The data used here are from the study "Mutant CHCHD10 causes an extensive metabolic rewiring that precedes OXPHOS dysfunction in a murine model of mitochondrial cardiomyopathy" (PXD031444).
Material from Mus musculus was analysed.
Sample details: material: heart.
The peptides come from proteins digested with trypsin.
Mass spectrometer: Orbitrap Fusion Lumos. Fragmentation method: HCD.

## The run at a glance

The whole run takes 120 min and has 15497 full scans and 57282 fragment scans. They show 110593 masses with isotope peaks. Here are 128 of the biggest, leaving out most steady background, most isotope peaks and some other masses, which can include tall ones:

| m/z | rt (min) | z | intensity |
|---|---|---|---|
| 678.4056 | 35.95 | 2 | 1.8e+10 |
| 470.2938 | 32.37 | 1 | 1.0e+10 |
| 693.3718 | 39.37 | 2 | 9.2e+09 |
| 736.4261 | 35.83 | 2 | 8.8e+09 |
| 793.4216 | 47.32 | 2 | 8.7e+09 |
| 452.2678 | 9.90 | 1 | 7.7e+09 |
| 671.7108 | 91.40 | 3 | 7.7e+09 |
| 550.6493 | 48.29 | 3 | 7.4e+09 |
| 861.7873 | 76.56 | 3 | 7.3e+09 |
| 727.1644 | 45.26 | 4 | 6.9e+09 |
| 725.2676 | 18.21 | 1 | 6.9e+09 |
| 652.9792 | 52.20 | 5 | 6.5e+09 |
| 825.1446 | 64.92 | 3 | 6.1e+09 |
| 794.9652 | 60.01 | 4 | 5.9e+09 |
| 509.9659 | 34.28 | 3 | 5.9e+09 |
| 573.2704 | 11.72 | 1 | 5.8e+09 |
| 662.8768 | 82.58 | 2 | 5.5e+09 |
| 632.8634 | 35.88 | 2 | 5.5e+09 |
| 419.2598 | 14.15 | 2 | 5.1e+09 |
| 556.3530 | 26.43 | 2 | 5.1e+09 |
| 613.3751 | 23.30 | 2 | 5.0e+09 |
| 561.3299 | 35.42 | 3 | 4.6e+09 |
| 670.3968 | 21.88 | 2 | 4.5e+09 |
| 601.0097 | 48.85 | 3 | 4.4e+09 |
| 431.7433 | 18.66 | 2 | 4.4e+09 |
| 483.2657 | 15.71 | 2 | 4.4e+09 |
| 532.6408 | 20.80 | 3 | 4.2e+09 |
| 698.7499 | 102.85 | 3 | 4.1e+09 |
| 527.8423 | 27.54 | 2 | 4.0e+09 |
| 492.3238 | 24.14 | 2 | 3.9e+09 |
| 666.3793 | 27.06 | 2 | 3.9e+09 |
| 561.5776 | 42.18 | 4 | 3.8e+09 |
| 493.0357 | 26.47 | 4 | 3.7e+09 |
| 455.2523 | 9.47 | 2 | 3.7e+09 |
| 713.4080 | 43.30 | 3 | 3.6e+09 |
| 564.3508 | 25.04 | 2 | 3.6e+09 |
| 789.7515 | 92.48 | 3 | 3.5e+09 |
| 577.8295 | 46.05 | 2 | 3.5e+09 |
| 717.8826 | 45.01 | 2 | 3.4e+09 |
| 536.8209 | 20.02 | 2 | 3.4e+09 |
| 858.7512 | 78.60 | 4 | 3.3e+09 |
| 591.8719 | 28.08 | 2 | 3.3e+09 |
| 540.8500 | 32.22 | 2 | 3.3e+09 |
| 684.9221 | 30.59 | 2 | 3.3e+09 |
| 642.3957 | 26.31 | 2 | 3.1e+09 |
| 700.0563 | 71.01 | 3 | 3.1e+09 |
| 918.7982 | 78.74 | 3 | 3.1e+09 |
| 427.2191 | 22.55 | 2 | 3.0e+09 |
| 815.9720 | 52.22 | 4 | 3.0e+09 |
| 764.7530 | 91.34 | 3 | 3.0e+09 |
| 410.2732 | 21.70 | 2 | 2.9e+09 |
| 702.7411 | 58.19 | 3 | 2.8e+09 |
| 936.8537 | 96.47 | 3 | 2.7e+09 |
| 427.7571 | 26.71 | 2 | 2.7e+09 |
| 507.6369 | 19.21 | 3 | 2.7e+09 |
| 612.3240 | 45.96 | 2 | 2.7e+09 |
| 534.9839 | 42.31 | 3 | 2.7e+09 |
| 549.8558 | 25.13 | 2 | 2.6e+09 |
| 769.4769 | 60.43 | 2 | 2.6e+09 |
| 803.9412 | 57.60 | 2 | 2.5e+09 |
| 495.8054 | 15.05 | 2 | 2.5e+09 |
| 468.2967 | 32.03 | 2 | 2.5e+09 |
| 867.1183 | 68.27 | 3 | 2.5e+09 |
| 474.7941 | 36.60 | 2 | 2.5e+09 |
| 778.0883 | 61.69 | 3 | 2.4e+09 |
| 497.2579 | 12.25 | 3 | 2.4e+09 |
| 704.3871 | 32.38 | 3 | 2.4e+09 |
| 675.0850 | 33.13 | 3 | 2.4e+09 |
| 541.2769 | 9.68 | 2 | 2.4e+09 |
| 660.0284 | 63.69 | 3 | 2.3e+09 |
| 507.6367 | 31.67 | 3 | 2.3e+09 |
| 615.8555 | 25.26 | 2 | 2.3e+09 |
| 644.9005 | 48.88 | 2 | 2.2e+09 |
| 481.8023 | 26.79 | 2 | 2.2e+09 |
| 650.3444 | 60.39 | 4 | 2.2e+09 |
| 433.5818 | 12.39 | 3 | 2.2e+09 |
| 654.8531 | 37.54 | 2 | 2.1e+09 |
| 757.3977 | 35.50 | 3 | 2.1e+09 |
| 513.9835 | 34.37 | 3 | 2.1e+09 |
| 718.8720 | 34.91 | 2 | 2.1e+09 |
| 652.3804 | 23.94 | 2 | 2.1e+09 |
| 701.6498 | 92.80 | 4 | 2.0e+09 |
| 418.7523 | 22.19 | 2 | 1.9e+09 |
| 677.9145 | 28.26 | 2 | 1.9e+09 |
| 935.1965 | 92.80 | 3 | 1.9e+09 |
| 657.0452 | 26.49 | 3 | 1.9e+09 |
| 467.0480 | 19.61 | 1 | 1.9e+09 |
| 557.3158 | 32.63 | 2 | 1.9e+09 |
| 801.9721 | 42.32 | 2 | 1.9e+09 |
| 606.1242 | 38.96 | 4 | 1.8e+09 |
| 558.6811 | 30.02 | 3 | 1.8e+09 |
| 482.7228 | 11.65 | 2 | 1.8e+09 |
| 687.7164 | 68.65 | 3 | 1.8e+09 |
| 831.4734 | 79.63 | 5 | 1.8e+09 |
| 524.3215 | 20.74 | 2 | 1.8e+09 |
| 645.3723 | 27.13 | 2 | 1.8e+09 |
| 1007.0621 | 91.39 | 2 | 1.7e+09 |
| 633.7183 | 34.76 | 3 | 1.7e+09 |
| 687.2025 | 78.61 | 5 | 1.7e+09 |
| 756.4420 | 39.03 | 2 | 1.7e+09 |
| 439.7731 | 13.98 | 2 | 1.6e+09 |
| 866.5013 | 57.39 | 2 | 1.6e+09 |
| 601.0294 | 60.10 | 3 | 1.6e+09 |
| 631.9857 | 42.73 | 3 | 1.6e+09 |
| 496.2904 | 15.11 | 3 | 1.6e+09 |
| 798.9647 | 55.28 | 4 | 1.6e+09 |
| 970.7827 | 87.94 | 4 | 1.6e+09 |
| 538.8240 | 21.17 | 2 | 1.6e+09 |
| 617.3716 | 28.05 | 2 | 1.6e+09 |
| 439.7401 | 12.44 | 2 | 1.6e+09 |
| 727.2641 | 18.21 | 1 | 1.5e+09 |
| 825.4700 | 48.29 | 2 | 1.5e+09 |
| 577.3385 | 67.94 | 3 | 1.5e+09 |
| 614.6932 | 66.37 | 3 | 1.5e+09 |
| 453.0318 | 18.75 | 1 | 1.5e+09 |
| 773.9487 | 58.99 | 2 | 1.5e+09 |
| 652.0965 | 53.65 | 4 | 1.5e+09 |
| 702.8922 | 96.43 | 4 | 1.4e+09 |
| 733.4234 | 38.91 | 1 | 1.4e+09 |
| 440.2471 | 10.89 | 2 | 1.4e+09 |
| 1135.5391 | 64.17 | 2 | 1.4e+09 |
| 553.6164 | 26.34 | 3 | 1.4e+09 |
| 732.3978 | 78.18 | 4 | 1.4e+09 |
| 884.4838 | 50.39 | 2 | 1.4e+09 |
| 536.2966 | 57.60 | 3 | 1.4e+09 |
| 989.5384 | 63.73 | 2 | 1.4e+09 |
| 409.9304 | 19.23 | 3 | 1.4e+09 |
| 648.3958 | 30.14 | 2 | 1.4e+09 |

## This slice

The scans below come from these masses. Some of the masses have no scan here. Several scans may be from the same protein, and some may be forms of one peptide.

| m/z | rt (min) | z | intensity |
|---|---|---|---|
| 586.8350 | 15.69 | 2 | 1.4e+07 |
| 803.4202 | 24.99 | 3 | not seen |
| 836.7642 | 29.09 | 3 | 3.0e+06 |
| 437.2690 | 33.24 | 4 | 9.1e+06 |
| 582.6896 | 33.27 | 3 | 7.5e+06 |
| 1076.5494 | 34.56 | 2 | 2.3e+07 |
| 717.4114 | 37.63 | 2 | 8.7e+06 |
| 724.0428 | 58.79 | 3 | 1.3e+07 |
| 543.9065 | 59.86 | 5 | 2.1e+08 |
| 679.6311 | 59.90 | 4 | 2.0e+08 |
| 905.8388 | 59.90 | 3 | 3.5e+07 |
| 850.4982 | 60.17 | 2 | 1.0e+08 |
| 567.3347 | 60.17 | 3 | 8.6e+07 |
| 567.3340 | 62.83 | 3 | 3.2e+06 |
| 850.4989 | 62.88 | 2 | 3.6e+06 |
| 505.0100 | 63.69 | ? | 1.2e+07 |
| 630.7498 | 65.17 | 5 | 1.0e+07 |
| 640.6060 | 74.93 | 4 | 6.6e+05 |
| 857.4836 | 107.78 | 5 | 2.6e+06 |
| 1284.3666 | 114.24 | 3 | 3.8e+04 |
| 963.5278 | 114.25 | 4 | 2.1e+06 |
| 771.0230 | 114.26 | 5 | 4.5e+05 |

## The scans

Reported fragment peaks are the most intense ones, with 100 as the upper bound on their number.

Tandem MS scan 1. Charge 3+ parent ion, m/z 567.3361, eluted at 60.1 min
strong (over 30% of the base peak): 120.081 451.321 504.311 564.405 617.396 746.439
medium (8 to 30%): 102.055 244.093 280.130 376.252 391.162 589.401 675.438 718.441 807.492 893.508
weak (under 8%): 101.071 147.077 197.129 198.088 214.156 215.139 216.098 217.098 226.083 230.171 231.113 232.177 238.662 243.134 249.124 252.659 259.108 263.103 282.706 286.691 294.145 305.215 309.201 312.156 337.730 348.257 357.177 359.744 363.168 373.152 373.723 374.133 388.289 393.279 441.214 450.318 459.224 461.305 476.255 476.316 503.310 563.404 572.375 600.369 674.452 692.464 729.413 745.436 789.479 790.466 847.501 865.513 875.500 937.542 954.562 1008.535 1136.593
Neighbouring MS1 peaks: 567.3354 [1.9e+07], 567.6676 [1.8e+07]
Peak annotations: 451.321 is y1+; 564.405 is y2+; 282.706 is y2++; 692.464 is y3+; 807.492 is y4+; 954.562 is y5+; 376.252 is b1+; 504.311 is b2+; 617.396 is b3+; 746.439 is b4+; 893.508 is b5+; 1008.535 is b6+; 1136.593 is b7+; 674.452 is y3-H2O+; 675.438 is y3-NH3+; 789.479 is y4-H2O+; 790.466 is y4-NH3+; 937.542 is y5-NH3+; 600.369 is b3-NH3+; 729.413 is b4-NH3+; 875.500 is b5-H2O+; 348.257 is a1+; 476.316 is a2+; 589.401 is a3+; 718.441 is a4+; 865.513 is a5+; 215.139 is int. LE-CO; 216.098 is int. N[Deamidated]Q-CO; 243.134 is int. LE; 244.093 is int. N[Deamidated]Q; 263.103 is int. FN[Deamidated]; 357.177 is int. N[Deamidated]QI; 391.162 is int. FN[Deamidated]Q; 101.071 is Imm-Q; 102.055 is Imm-E; 120.081 is Imm-F; 305.215 is whole tag
Putative peptide: [TMTpro]-AQLEFN[Deamidated]QIK[TMTpro]
Confidence in the match: 0.99
From: Myosin-6 (Myh6, Q02566) (or a close relative)

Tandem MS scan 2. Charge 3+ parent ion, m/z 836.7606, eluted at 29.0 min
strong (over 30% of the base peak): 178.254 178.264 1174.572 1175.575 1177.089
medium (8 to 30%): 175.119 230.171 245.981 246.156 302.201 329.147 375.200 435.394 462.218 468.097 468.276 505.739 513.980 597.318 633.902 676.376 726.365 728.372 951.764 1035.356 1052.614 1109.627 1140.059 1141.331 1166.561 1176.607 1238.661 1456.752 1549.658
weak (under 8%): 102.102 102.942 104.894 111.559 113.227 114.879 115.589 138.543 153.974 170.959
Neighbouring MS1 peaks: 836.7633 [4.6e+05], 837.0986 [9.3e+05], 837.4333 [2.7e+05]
Peak annotations: 175.119 is y1+; 246.156 is y2+; 375.200 is y3+; 1109.627 is y7+; 1238.661 is y8+; 676.376 is y9++; 468.276 is b1+; 597.318 is b2+; 726.365 is b3+
Putative peptide: [TMTpro]-YEESQSELESSQK[TMTpro]EAR
Confidence in the match: 0.99
From: Myosin-6 (Myh6, Q02566) (or a close relative)

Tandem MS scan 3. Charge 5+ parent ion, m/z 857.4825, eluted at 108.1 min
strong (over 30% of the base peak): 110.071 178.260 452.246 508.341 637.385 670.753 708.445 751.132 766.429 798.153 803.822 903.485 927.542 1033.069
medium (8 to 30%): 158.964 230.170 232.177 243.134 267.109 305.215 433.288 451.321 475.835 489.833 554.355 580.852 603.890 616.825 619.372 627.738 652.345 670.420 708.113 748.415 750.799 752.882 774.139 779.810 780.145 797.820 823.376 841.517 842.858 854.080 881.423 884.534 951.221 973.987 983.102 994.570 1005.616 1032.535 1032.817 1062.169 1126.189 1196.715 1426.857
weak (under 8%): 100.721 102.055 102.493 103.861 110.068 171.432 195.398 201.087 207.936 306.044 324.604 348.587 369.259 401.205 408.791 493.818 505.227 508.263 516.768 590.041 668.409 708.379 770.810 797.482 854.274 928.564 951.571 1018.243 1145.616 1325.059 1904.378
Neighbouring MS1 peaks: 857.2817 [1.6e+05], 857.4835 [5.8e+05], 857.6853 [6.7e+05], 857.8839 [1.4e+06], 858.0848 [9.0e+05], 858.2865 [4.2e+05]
Peak annotations: 451.321 is y1+; 508.341 is y2+; 637.385 is y3+; 766.429 is y4+; 903.485 is y5+; 452.246 is y5++; 1032.535 is y6+; 516.768 is y6++; 1145.616 is y7+; 616.825 is y8++; 652.345 is y9++; 881.423 is y13++; 369.259 is b1++; 433.288 is b2++; 489.833 is b3++; 554.355 is b4++; 603.890 is b5++; 668.409 is b6++; 590.041 is b7+++; 627.738 is b8+++; 1005.616 is b9++; 670.753 is b9+++; 1062.169 is b10++; 708.445 is b10+++; 1126.189 is b11++; 751.132 is b11+++; 780.145 is b12+++; 803.822 is b13+++; 841.517 is b14+++; 884.534 is b15+++; 927.542 is b16+++; 951.221 is b17+++; 619.372 is y3-H2O+; 748.415 is y4-H2O+; 1196.715 is b13-NH3++; 854.080 is p-NH3^5; 201.087 is int. EA; 243.134 is int. LE; 267.109 is int. EH; 401.205 is int. SALE; 102.055 is Imm-E; 110.071 is Imm-H; 305.215 is whole tag; 854.274 is p-NH3^5 isotope
Putative peptide: [TMTpro]-K[TMTpro]QLEVEK[TMTpro]LELQSALEEAEASLEHEEGK[TMTpro]
Confidence in the match: 0.99
From: Myosin-6 (Myh6, Q02566)

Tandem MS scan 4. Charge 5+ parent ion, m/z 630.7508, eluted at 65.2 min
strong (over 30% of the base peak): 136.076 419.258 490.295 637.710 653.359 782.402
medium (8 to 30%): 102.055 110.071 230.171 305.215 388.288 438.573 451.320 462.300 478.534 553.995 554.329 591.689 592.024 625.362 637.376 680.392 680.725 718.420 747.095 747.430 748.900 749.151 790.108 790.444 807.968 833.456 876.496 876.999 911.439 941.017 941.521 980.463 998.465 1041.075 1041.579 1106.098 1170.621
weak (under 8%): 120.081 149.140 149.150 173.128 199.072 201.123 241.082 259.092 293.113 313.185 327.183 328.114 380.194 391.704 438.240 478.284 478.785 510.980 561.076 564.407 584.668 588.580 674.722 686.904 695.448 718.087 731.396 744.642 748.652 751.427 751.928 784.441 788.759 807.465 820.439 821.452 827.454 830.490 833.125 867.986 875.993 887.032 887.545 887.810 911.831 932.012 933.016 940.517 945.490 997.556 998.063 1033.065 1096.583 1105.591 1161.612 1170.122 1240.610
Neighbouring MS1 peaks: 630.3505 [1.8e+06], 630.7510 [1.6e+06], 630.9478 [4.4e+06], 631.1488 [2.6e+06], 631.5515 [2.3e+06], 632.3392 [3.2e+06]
Peak annotations: 451.320 is y1+; 510.980 is y7+++; 830.490 is y8++; 553.995 is y8+++; 887.032 is y9++; 591.689 is y9+++; 637.376 is y10+++; 680.392 is y11+++; 718.087 is y12+++; 747.095 is y13+++; 790.108 is y14+++; 833.125 is y15+++; 419.258 is b1+; 490.295 is b2+; 653.359 is b3+; 782.402 is b4+; 911.439 is b5+; 1240.610 is b8+; 980.463 is b6-H2O+; 462.300 is a2+; 625.362 is a3+; 173.128 is int. SL-CO; 201.123 is int. SL; 241.082 is int. EE-H2O; 259.092 is int. EE; 293.113 is int. YE; 380.194 is int. LEH; 102.055 is Imm-E; 110.071 is Imm-H; 120.081 is Imm-F; 136.076 is Imm-Y; 305.215 is whole tag; 554.329 is y8+++ isotope; 592.024 is y9+++ isotope; 637.710 is y10+++ isotope; 680.725 is y11+++ isotope; 718.420 is y12+++ isotope; 790.444 is y14+++ isotope
Putative peptide: [TMTpro]-NAYEESLEHLETFK[TMTpro]RENK[TMTpro]
Confidence in the match: 0.99
From: Myosin-6 (Myh6, Q02566) (or a close relative)

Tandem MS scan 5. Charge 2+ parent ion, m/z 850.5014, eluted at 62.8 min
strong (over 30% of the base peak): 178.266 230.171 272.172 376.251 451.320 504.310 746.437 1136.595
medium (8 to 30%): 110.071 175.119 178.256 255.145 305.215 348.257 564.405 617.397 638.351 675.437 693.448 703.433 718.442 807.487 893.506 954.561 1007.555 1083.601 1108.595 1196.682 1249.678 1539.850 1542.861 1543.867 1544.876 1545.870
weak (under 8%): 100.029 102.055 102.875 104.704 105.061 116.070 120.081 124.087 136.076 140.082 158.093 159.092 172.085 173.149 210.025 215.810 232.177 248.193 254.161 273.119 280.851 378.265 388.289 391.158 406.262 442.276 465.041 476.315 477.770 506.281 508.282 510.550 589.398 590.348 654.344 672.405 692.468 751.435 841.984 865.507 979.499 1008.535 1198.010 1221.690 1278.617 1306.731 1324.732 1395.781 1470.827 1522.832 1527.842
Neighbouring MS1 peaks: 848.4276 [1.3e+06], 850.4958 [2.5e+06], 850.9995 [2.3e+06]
The same neutral mass as scan 1, in a different charge state, but 3 min later. A modification may sit on another residue here, which would move the fragments between the two sites. Shared peaks include that scan's b3+, b4+, b5+, b7+, y1+, y2+, y4+ and y5+.
Peak annotations: 451.320 is y1+; 564.405 is y2+; 693.448 is y3+; 807.487 is y4+; 954.561 is y5+; 1083.601 is y6+; 1196.682 is y7+; 1324.732 is y8+; 376.251 is b1+; 504.310 is b2+; 617.397 is b3+; 746.437 is b4+; 893.506 is b5+; 1007.555 is b6+; 1136.595 is b7+; 1249.678 is b8+; 675.437 is y3-H2O+; 1306.731 is y8-H2O+; 348.257 is a1+; 476.315 is a2+; 589.398 is a3+; 718.442 is a4+; 865.507 is a5+; 1108.595 is a7+; 841.984 is p-NH3++; 391.158 is int. EFN; 102.055 is Imm-E; 120.081 is Imm-F; 305.215 is whole tag
Putative peptide: [TMTpro]-AQLEFNQ[Deamidated]IK[TMTpro]
Confidence in the match: 0.90
Next best: [TMTpro]-AQLEFN[Deamidated]QIK[TMTpro] 0.10
From: Myosin-6 (Myh6, Q02566) (or a close relative)

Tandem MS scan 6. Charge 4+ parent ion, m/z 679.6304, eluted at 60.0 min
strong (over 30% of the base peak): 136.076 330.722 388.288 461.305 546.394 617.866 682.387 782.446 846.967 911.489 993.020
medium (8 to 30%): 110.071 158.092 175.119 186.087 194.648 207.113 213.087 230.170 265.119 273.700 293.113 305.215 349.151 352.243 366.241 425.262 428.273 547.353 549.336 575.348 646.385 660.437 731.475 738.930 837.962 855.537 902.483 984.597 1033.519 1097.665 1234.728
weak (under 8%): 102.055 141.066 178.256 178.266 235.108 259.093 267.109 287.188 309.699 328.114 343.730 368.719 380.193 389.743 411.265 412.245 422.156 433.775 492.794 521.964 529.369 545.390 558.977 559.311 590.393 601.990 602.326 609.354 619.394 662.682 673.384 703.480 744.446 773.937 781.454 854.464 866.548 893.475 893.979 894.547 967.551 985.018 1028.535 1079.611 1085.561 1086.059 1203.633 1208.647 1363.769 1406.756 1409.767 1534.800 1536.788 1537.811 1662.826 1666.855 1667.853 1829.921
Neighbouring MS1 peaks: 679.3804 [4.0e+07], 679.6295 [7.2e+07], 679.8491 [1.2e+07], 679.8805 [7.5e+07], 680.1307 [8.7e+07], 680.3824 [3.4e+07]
Peak annotations: 175.119 is y1+; 855.537 is y4+; 428.273 is y4++; 492.794 is y5++; 1097.665 is y6+; 549.336 is y6++; 1234.728 is y7+; 617.866 is y7++; 412.245 is y7+++; 1363.769 is y8+; 682.387 is y8++; 738.930 is y9++; 782.446 is y10++; 521.964 is y10+++; 846.967 is y11++; 911.489 is y12++; 993.020 is y13++; 1028.535 is y14++; 1085.561 is y15++; 546.394 is b2+; 273.700 is b2++; 660.437 is b3+; 330.722 is b3++; 731.475 is b4+; 366.241 is b4++; 158.092 is y1-NH3+; 590.393 is y2-NH3+; 967.551 is y5-NH3+; 609.354 is y7-NH3++; 673.384 is y8-H2O++; 773.937 is y10-NH3++; 837.962 is y11-H2O++; 902.483 is y12-H2O++; 529.369 is b2-NH3+; 703.480 is a4+; 186.087 is int. NA; 207.113 is int. AY-CO; 235.108 is int. AY; 259.093 is int. EE; 265.119 is int. YE-CO; 267.109 is int. EH; 293.113 is int. YE; 349.151 is int. NAY; 380.193 is int. LEH; 422.156 is int. YEE; 547.353 is int. K[TMTpro]N; 781.454 is int. K[TMTpro]NAY; 102.055 is Imm-E; 110.071 is Imm-H; 136.076 is Imm-Y; 305.215 is whole tag; 1086.059 is y15++ isotope
Putative peptide: LK[TMTpro]NAYEESLEHLETFK[TMTpro]R
Confidence in the match: 0.99
From: Myosin-6 (Myh6, Q02566) (or a close relative)

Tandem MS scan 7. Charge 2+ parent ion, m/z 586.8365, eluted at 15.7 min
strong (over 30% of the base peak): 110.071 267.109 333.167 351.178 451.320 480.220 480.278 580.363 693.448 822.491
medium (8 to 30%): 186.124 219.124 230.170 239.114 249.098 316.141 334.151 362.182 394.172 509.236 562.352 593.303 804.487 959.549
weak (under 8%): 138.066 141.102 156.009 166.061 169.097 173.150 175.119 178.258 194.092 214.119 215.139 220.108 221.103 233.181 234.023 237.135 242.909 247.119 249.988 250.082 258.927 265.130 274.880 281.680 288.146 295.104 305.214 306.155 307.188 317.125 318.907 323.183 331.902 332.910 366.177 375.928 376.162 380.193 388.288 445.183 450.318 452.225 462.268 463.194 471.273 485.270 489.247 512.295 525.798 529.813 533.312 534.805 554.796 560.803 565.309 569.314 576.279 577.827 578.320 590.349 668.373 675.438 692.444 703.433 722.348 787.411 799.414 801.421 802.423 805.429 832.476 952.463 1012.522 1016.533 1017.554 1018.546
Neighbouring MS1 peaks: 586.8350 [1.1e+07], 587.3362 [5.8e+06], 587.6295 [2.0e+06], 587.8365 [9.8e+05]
Peak annotations: 451.320 is y1+; 580.363 is y2+; 693.448 is y3+; 822.491 is y4+; 959.549 is y5+; 480.278 is y5++; 529.813 is y6++; 214.119 is b2+; 351.178 is b3+; 480.220 is b4+; 593.303 is b5+; 722.348 is b6+; 562.352 is y2-H2O+; 675.438 is y3-H2O+; 804.487 is y4-H2O+; 471.273 is y5-H2O++; 333.167 is b3-H2O+; 334.151 is b3-NH3+; 463.194 is b4-NH3+; 576.279 is b5-NH3+; 186.124 is a2+; 323.183 is a3+; 452.225 is a4+; 565.309 is a5+; 577.827 is p-H2O++; 578.320 is p-NH3++; 237.135 is int. VH; 239.114 is int. HE-CO; 249.098 is int. HE-H2O; 267.109 is int. HE; 362.182 is int. HEL-H2O; 366.177 is int. VHE; 380.193 is int. HEL; 509.236 is int. HELE; 110.071 is Imm-H; 305.214 is whole tag
Putative peptide: NVHELEK[TMTpro]
Confidence in the match: 0.99
From: Myosin-6 (Myh6, Q02566) (or a close relative)

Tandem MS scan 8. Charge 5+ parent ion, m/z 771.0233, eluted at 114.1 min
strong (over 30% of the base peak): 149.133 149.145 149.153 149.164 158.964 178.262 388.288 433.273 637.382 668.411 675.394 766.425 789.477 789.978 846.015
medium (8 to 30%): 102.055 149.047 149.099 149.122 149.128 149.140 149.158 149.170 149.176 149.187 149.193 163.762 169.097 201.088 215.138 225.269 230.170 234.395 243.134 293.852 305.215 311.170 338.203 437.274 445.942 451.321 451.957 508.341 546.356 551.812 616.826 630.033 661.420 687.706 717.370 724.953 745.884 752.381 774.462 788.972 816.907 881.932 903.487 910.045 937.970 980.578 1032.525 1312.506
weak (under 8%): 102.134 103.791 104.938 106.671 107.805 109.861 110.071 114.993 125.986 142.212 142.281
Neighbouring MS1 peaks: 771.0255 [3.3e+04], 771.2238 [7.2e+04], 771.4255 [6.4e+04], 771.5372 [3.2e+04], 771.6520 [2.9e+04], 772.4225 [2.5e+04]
Relative to scan 3, the neutral mass is about 432.30 Da lighter. Recurring here: scan 3's y1+, y2+, y3+, y4+, y5+, y6+ and y8++. Shifted by that mass, divided by the ion's charge: that scan's b9++ to 789.477 (b8++ here), b10++ to 846.015 (b9++ here), b11++ to 910.045 (b10++ here).
Peak annotations: 451.321 is y1+; 508.341 is y2+; 637.382 is y3+; 766.425 is y4+; 903.487 is y5+; 1032.525 is y6+; 616.826 is y8++; 752.381 is y11++; 816.907 is y12++; 937.970 is y14++; 433.273 is b1+; 546.356 is b2+; 675.394 is b3+; 774.462 is b4+; 668.411 is b6++; 724.953 is b7++; 789.477 is b8++; 846.015 is b9++; 910.045 is b10++; 661.420 is int. VEK[TMTpro]; 102.055 is Imm-E; 110.071 is Imm-H; 305.215 is whole tag; 789.978 is b8++ isotope
Putative peptide: [TMTpro]-QLEVEK[TMTpro]LELQSALEEAEASLEHEEGK[TMTpro]
Confidence in the match: 0.99
From: Myosin-6 (Myh6, Q02566)

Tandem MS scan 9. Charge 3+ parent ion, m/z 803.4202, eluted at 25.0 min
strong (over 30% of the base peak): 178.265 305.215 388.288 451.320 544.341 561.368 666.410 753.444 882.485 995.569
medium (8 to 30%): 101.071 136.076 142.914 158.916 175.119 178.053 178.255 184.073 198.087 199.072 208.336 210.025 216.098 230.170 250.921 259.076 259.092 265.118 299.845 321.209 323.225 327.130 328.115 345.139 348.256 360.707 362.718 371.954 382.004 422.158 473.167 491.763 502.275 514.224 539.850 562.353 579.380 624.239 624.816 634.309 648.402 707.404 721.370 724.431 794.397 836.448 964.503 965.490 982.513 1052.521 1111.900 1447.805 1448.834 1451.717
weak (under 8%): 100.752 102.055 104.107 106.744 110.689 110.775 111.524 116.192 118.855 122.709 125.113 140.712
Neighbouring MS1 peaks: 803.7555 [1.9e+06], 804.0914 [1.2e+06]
Peak annotations: 451.320 is y1+; 579.380 is y2+; 666.410 is y3+; 753.444 is y4+; 882.485 is y5+; 995.569 is y6+; 561.368 is b2+; 724.431 is b3+; 362.718 is b3++; 982.513 is b5+; 491.763 is b5++; 562.353 is y2-NH3+; 648.402 is y3-H2O+; 544.341 is b2-NH3+; 707.404 is b3-NH3+; 836.448 is b4-NH3+; 964.503 is b5-H2O+; 965.490 is b5-NH3+; 1052.521 is b6-NH3+; 634.309 is b8-NH3++; 101.071 is a1+; 198.087 is int. SQ-H2O; 216.098 is int. SQ; 259.092 is int. EE; 327.130 is int. ESQ-H2O; 345.139 is int. ESQ; 422.158 is int. YEE; 102.055 is Imm-E; 136.076 is Imm-Y; 305.215 is whole tag
Putative peptide: QK[TMTpro]YEESQSELESSQK[TMTpro]
Confidence in the match: 0.99
From: Myosin-6 (Myh6, Q02566) (or a close relative)

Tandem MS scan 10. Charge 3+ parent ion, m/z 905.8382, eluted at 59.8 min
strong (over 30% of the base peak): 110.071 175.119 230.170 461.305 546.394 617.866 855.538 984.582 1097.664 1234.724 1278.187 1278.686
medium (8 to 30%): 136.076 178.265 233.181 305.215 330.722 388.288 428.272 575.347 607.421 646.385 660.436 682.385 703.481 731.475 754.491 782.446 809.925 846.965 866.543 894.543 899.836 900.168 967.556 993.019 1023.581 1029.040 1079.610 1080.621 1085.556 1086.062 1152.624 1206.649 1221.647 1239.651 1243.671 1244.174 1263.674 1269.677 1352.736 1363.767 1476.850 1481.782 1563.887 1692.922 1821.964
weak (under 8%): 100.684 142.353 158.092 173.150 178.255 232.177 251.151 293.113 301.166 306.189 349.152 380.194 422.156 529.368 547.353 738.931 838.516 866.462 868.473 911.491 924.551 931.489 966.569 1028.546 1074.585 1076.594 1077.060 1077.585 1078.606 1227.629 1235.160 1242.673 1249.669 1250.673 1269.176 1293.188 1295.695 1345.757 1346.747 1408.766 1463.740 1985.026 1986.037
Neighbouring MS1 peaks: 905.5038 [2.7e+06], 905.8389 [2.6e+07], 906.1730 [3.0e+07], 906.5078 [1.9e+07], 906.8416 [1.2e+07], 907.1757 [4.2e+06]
The same neutral mass as scan 6, at another charge and at about the same time. Recurring here: scan 6's y8++, y9++, y10++, y11++, y12++, y13++, y14++ and y15++.
Peak annotations: 175.119 is y1+; 607.421 is y2+; 754.491 is y3+; 855.538 is y4+; 428.272 is y4++; 984.582 is y5+; 1097.664 is y6+; 1234.724 is y7+; 617.866 is y7++; 1363.767 is y8+; 682.385 is y8++; 1476.850 is y9+; 738.931 is y9++; 1563.887 is y10+; 782.446 is y10++; 1692.922 is y11+; 846.965 is y11++; 1821.964 is y12+; 911.491 is y12++; 1985.026 is y13+; 993.019 is y13++; 1028.546 is y14++; 1085.556 is y15++; 546.394 is b2+; 660.436 is b3+; 330.722 is b3++; 731.475 is b4+; 894.543 is b5+; 1023.581 is b6+; 1152.624 is b7+; 1239.651 is b8+; 1352.736 is b9+; 1481.782 is b10+; 809.925 is b11++; 866.462 is b12++; 158.092 is y1-NH3+; 838.516 is y4-NH3+; 966.569 is y5-H2O+; 967.556 is y5-NH3+; 1345.757 is y8-H2O+; 1346.747 is y8-NH3+; 1293.188 is y16-NH3++; 529.368 is b2-NH3+; 1221.647 is b8-H2O+; 703.481 is a4+; 866.543 is a5+; 899.836 is p-H2O+++; 900.168 is p-NH3+++; 251.151 is int. HL; 293.113 is int. YE; 349.152 is int. NAY; 380.194 is int. LEH; 422.156 is int. YEE; 547.353 is int. K[TMTpro]N; 110.071 is Imm-H; 136.076 is Imm-Y; 305.215 is whole tag; 1029.040 is y14++ isotope; 1086.062 is y15++ isotope; 1986.037 is y13+ isotope
Putative peptide: LK[TMTpro]NAYEESLEHLETFK[TMTpro]R
Confidence in the match: 0.99
From: Myosin-6 (Myh6, Q02566) (or a close relative)

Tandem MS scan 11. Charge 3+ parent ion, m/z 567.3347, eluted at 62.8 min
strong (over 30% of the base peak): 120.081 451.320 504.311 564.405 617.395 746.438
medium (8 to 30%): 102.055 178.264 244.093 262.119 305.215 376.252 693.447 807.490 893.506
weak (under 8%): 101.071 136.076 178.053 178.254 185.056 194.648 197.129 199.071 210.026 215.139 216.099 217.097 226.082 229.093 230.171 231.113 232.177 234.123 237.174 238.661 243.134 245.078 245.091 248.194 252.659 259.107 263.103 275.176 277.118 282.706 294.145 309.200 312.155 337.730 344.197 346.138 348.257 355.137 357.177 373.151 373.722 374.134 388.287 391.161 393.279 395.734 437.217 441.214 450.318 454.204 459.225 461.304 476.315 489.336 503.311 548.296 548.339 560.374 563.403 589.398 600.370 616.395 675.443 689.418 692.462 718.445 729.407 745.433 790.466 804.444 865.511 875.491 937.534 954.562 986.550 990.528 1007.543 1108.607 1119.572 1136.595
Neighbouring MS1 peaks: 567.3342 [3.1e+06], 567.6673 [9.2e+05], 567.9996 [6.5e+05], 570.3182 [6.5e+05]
The same precursor as scan 1, but 3 min later. A modification may sit on another residue here, which would move the fragments between the two sites. Shared peaks include scan 1's b4+, b5+, b7+, y1+, y2+, y2++, y4+ and y5+.
Peak annotations: 451.320 is y1+; 564.405 is y2+; 282.706 is y2++; 693.447 is y3+; 807.490 is y4+; 954.562 is y5+; 376.252 is b1+; 504.311 is b2+; 617.395 is b3+; 746.438 is b4+; 893.506 is b5+; 1007.543 is b6+; 1136.595 is b7+; 790.466 is y4-NH3+; 395.734 is y4-NH3++; 937.534 is y5-NH3+; 600.370 is b3-NH3+; 729.407 is b4-NH3+; 875.491 is b5-H2O+; 990.528 is b6-NH3+; 1119.572 is b7-NH3+; 348.257 is a1+; 476.315 is a2+; 589.398 is a3+; 718.445 is a4+; 865.511 is a5+; 215.139 is int. LE-CO; 216.099 is int. NQ[Deamidated]-CO; 234.123 is int. FN-CO; 243.134 is int. LE; 244.093 is int. NQ[Deamidated]; 259.107 is int. EF-H2O; 262.119 is int. FN; 277.118 is int. EF; 357.177 is int. NQ[Deamidated]I; 373.151 is int. EFN-H2O; 391.161 is int. EFN; 101.071 is Imm-Q; 102.055 is Imm-E; 120.081 is Imm-F; 305.215 is whole tag
Putative peptide: [TMTpro]-AQLEFNQ[Deamidated]IK[TMTpro]
Confidence in the match: 0.95
From: Myosin-6 (Myh6, Q02566) (or a close relative)

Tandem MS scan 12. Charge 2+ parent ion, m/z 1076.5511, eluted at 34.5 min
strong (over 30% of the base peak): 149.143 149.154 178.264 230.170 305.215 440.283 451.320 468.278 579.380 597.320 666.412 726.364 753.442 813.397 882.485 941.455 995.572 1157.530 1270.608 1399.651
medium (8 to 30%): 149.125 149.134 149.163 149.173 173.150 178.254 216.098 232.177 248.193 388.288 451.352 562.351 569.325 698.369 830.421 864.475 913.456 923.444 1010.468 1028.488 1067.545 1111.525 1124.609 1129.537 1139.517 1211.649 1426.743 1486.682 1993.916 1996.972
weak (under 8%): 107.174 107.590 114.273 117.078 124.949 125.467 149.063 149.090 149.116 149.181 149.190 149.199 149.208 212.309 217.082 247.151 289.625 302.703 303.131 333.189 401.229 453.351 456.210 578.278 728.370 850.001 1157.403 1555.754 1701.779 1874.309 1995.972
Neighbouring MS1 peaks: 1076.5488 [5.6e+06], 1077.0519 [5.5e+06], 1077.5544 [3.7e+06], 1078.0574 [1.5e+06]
Compared with scan 9, the neutral mass is about 256.15 Da lighter. Shared peaks include that scan's y1+, y2+, y3+, y4+, y5+ and y6+. Shifted by that mass: that scan's b3+ to 468.278 (b1+ here), b5+ to 726.364 (b3+ here).
Peak annotations: 451.320 is y1+; 579.380 is y2+; 666.412 is y3+; 753.442 is y4+; 882.485 is y5+; 995.572 is y6+; 1124.609 is y7+; 1211.649 is y8+; 1426.743 is y10+; 468.278 is b1+; 597.320 is b2+; 726.364 is b3+; 813.397 is b4+; 941.455 is b5+; 1028.488 is b6+; 1157.530 is b7+; 1270.608 is b8+; 1399.651 is b9+; 1486.682 is b10+; 1701.779 is b12+; 562.351 is y2-NH3+; 864.475 is y5-H2O+; 923.444 is b5-H2O+; 1010.468 is b6-H2O+; 1139.517 is b7-H2O+; 440.283 is a1+; 569.325 is a2+; 698.369 is a3+; 913.456 is a5+; 1129.537 is a7+; 1067.545 is p-H2O++; 216.098 is int. SQ; 217.082 is int. ES; 303.131 is int. SQS; 305.215 is whole tag
Putative peptide: [TMTpro]-YEESQSELESSQK[TMTpro]
Confidence in the match: 0.99
From: Myosin-6 (Myh6, Q02566) (or a close relative)

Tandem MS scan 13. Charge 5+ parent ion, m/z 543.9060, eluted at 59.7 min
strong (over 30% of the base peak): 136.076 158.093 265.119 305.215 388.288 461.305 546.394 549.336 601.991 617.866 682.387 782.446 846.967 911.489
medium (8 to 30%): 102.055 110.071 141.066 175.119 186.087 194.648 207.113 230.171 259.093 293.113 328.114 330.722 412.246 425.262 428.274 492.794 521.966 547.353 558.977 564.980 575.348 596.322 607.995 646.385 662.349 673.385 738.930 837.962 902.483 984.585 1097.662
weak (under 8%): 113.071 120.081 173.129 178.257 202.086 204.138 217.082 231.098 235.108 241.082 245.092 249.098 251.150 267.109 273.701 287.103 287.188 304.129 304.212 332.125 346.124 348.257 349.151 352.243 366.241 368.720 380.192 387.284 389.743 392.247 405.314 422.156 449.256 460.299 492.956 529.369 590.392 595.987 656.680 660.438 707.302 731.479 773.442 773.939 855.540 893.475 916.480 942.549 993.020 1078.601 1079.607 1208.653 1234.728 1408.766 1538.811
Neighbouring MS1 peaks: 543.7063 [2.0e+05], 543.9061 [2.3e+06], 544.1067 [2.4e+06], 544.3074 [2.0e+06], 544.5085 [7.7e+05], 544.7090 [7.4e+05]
Same neutral mass as scan 10, in a different charge state and at about the same time. The peaks in common include that scan's y7+, y7++, y8++, y9++, y10++, y11++, y12++ and y13++.
Peak annotations: 175.119 is y1+; 304.212 is y2++; 855.540 is y4+; 428.274 is y4++; 984.585 is y5+; 492.794 is y5++; 1097.662 is y6+; 549.336 is y6++; 1234.728 is y7+; 617.866 is y7++; 412.246 is y7+++; 682.387 is y8++; 738.930 is y9++; 492.956 is y9+++; 782.446 is y10++; 521.966 is y10+++; 846.967 is y11++; 564.980 is y11+++; 911.489 is y12++; 607.995 is y12+++; 993.020 is y13++; 662.349 is y13+++; 546.394 is b2+; 273.701 is b2++; 660.438 is b3+; 330.722 is b3++; 731.479 is b4+; 366.241 is b4++; 158.093 is y1-NH3+; 590.392 is y2-NH3+; 673.385 is y8-H2O++; 773.442 is y10-H2O++; 773.939 is y10-NH3++; 837.962 is y11-H2O++; 902.483 is y12-H2O++; 529.369 is b2-NH3+; 186.087 is int. NA; 207.113 is int. AY-CO; 217.082 is int. ES; 231.098 is int. ET; 235.108 is int. AY; 241.082 is int. EE-H2O; 249.098 is int. EH-H2O; 251.150 is int. HL; 259.093 is int. EE; 265.119 is int. YE-CO; 267.109 is int. EH; 293.113 is int. YE; 328.114 is int. EES-H2O; 346.124 is int. EES; 349.151 is int. NAY; 380.192 is int. LEH; 422.156 is int. YEE; 547.353 is int. K[TMTpro]N; 102.055 is Imm-E; 110.071 is Imm-H; 120.081 is Imm-F; 136.076 is Imm-Y; 305.215 is whole tag
Putative peptide: LK[TMTpro]NAYEESLEHLETFK[TMTpro]R
Confidence in the match: 0.99
From: Myosin-6 (Myh6, Q02566) (or a close relative)

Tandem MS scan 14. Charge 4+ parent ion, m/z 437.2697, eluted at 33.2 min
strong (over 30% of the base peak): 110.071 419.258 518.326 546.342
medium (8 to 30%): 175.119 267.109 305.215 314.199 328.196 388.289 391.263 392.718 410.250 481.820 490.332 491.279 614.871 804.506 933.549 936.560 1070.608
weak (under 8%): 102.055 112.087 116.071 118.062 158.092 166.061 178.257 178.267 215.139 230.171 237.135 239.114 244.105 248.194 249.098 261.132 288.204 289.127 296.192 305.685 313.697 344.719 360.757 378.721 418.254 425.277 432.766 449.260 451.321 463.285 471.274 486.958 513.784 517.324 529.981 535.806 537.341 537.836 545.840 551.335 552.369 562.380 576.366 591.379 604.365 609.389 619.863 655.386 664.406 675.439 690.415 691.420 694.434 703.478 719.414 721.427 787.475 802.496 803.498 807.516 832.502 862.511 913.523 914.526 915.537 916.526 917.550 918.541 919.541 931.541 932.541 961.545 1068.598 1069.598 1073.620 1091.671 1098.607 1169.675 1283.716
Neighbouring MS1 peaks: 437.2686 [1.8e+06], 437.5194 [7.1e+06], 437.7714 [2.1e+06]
Peak annotations: 175.119 is y1+; 288.204 is y2+; 360.757 is y3++; 425.277 is y4++; 481.820 is y5++; 1091.671 is y6+; 546.342 is y6++; 614.871 is y7++; 410.250 is y7+++; 664.406 is y8++; 419.258 is b1+; 518.326 is b2+; 655.386 is b3+; 328.196 is b3++; 392.718 is b4++; 449.260 is b5++; 513.784 is b6++; 486.958 is b7+++; 158.092 is y1-NH3+; 703.478 is y3-NH3+; 537.341 is y6-H2O++; 721.427 is b7-NH3++; 391.263 is a1+; 490.332 is a2+; 432.766 is p-H2O++++; 237.135 is int. VH; 239.114 is int. HE-CO; 249.098 is int. HE-H2O; 267.109 is int. HE; 675.439 is int. LEK[TMTpro]; 102.055 is Imm-E; 110.071 is Imm-H; 112.087 is Imm-R-NH3; 305.215 is whole tag
Putative peptide: [TMTpro]-NVHELEK[TMTpro]IR
Confidence in the match: 0.99
From: Myosin-6 (Myh6, Q02566)

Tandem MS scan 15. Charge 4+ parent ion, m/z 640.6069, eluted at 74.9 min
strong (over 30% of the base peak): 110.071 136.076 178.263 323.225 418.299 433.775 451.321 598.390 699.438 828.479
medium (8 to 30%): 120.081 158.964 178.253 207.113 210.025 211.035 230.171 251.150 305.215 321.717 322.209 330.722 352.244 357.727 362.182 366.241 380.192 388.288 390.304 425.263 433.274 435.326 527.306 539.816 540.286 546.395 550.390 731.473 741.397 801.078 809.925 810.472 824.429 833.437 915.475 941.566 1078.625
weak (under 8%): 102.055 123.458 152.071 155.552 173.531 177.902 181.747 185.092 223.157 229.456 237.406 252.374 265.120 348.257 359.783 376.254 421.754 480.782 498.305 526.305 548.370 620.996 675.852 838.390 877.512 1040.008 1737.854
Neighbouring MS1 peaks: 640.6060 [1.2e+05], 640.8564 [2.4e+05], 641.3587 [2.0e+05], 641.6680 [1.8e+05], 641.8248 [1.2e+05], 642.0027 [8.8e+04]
Against scan 6, this peptide measures about 156.09 Da lighter. Recurring here: that scan's b2+, b3++, b4+ and b4++. Moved by the same mass, divided by the ion's charge: that scan's y4+ to 699.438 (y3+ here), y6+ to 941.566 (y5+ here), y7+ to 1078.625 (y6+ here), y7++ to 539.816 (y6++ here), y12++ to 833.437 (y11++ here).
Peak annotations: 451.321 is y1+; 598.390 is y2+; 699.438 is y3+; 828.479 is y4+; 941.566 is y5+; 1078.625 is y6+; 539.816 is y6++; 833.437 is y11++; 546.395 is b2+; 330.722 is b3++; 731.473 is b4+; 366.241 is b4++; 741.397 is b10++; 809.925 is b11++; 540.286 is b11+++; 620.996 is b13+++; 810.472 is y4-H2O+; 824.429 is y11-H2O++; 321.717 is b3-H2O++; 322.209 is b3-NH3++; 357.727 is b4-NH3++; 877.512 is b5-NH3+; 223.157 is int. HL-CO; 251.150 is int. HL; 362.182 is int. LEH-H2O; 380.192 is int. LEH; 102.055 is Imm-E; 110.071 is Imm-H; 120.081 is Imm-F; 136.076 is Imm-Y; 305.215 is whole tag
Putative peptide: LK[TMTpro]NAYEESLEHLETFK[TMTpro]
Confidence in the match: 0.99
From: Myosin-6 (Myh6, Q02566) (or a close relative)

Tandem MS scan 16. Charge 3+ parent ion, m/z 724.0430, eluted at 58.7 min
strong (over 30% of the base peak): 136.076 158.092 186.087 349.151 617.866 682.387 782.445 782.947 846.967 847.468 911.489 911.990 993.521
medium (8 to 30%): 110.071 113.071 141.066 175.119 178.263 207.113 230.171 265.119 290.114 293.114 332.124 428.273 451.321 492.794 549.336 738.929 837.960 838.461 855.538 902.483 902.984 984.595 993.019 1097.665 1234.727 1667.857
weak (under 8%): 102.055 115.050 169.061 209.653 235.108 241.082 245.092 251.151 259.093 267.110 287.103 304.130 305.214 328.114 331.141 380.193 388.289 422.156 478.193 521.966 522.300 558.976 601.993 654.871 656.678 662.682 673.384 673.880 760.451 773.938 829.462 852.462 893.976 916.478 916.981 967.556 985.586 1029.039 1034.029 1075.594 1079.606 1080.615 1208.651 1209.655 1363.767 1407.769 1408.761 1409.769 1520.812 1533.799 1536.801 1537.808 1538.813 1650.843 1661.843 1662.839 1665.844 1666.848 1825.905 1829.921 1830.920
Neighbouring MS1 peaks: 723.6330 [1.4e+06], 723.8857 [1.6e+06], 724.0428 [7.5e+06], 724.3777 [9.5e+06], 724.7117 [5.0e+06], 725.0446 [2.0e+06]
Relative to scan 6, this peptide measures about 545.39 Da lighter. The peaks in common include that scan's y7++, y8+, y8++, y9++, y10++, y11++, y12++ and y13++. Shifted by that mass: that scan's b4+ to 186.087 (b2+ here).
Peak annotations: 175.119 is y1+; 855.538 is y4+; 428.273 is y4++; 492.794 is y5++; 1097.665 is y6+; 549.336 is y6++; 1234.727 is y7+; 617.866 is y7++; 1363.767 is y8+; 682.387 is y8++; 738.929 is y9++; 782.445 is y10++; 846.967 is y11++; 911.489 is y12++; 993.019 is y13++; 186.087 is b2+; 349.151 is b3+; 478.193 is b4+; 967.556 is y5-NH3+; 673.384 is y8-H2O++; 673.880 is y8-NH3++; 773.938 is y10-NH3++; 837.960 is y11-H2O++; 838.461 is y11-NH3++; 902.483 is y12-H2O++; 169.061 is b2-NH3+; 331.141 is b3-H2O+; 332.124 is b3-NH3+; 158.092 is a2+; 207.113 is int. AY-CO; 235.108 is int. AY; 241.082 is int. EE-H2O; 251.151 is int. HL; 259.093 is int. EE; 265.119 is int. YE-CO; 267.110 is int. EH; 293.114 is int. YE; 380.193 is int. LEH; 422.156 is int. YEE; 102.055 is Imm-E; 110.071 is Imm-H; 136.076 is Imm-Y; 305.214 is whole tag; 782.947 is y10++ isotope; 847.468 is y11++ isotope; 902.984 is y12-H2O++ isotope; 911.990 is y12++ isotope
Putative peptide: NAYEESLEHLETFK[TMTpro]R
Confidence in the match: 0.99
From: Myosin-6 (Myh6, Q02566) (or a close relative)

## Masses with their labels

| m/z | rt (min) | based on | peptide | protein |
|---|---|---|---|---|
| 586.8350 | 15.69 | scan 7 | NVHELEK[TMTpro] | Myh6 (or a close relative) |
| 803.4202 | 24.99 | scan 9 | QK[TMTpro]YEESQSELESSQK[TMTpro] | Myh6 (or a close relative) |
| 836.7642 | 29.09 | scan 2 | [TMTpro]-YEESQSELESSQK[TMTpro]EAR | Myh6 (or a close relative) |
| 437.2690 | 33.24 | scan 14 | [TMTpro]-NVHELEK[TMTpro]IR | Myh6 |
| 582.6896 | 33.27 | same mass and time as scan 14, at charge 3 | [TMTpro]-NVHELEK[TMTpro]IR | Myh6 |
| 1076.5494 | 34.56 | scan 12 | [TMTpro]-YEESQSELESSQK[TMTpro] | Myh6 (or a close relative) |
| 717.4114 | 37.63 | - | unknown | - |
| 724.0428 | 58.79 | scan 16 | NAYEESLEHLETFK[TMTpro]R | Myh6 (or a close relative) |
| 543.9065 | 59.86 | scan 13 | LK[TMTpro]NAYEESLEHLETFK[TMTpro]R | Myh6 (or a close relative) |
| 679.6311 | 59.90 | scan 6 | LK[TMTpro]NAYEESLEHLETFK[TMTpro]R | Myh6 (or a close relative) |
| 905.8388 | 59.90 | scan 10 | LK[TMTpro]NAYEESLEHLETFK[TMTpro]R | Myh6 (or a close relative) |
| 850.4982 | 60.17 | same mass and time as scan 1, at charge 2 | [TMTpro]-AQLEFN[Deamidated]QIK[TMTpro] | Myh6 (or a close relative) |
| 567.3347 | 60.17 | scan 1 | [TMTpro]-AQLEFN[Deamidated]QIK[TMTpro] | Myh6 (or a close relative) |
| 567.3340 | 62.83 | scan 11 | [TMTpro]-AQLEFNQ[Deamidated]IK[TMTpro] | Myh6 (or a close relative) |
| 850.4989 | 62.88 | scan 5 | [TMTpro]-AQLEFNQ[Deamidated]IK[TMTpro] (site uncertain) | Myh6 (or a close relative) |
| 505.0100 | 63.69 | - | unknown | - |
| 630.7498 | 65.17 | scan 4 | [TMTpro]-NAYEESLEHLETFK[TMTpro]RENK[TMTpro] | Myh6 (or a close relative) |
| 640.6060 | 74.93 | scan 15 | LK[TMTpro]NAYEESLEHLETFK[TMTpro] | Myh6 (or a close relative) |
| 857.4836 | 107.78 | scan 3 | [TMTpro]-K[TMTpro]QLEVEK[TMTpro]LELQSALEEAEASLEHEEGK[TMTpro] | Myh6 |
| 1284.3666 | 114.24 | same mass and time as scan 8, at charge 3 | [TMTpro]-QLEVEK[TMTpro]LELQSALEEAEASLEHEEGK[TMTpro] | Myh6 |
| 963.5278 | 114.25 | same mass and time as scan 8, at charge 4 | [TMTpro]-QLEVEK[TMTpro]LELQSALEEAEASLEHEEGK[TMTpro] | Myh6 |
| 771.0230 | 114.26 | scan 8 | [TMTpro]-QLEVEK[TMTpro]LELQSALEEAEASLEHEEGK[TMTpro] | Myh6 |

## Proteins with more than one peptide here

- Scans 1, 2, 3, 4, 5, 6, 7, 8, 9, 10, 11, 12, 13, 14, 15 and 16: 12 peptides of Myosin-6 (Myh6, Q02566). These scans cover residues 1460-1477, 1486-1505, 1524-1559 and 1563-1571 of its 1938 residues. 9 of the peptides could also come from a close relative.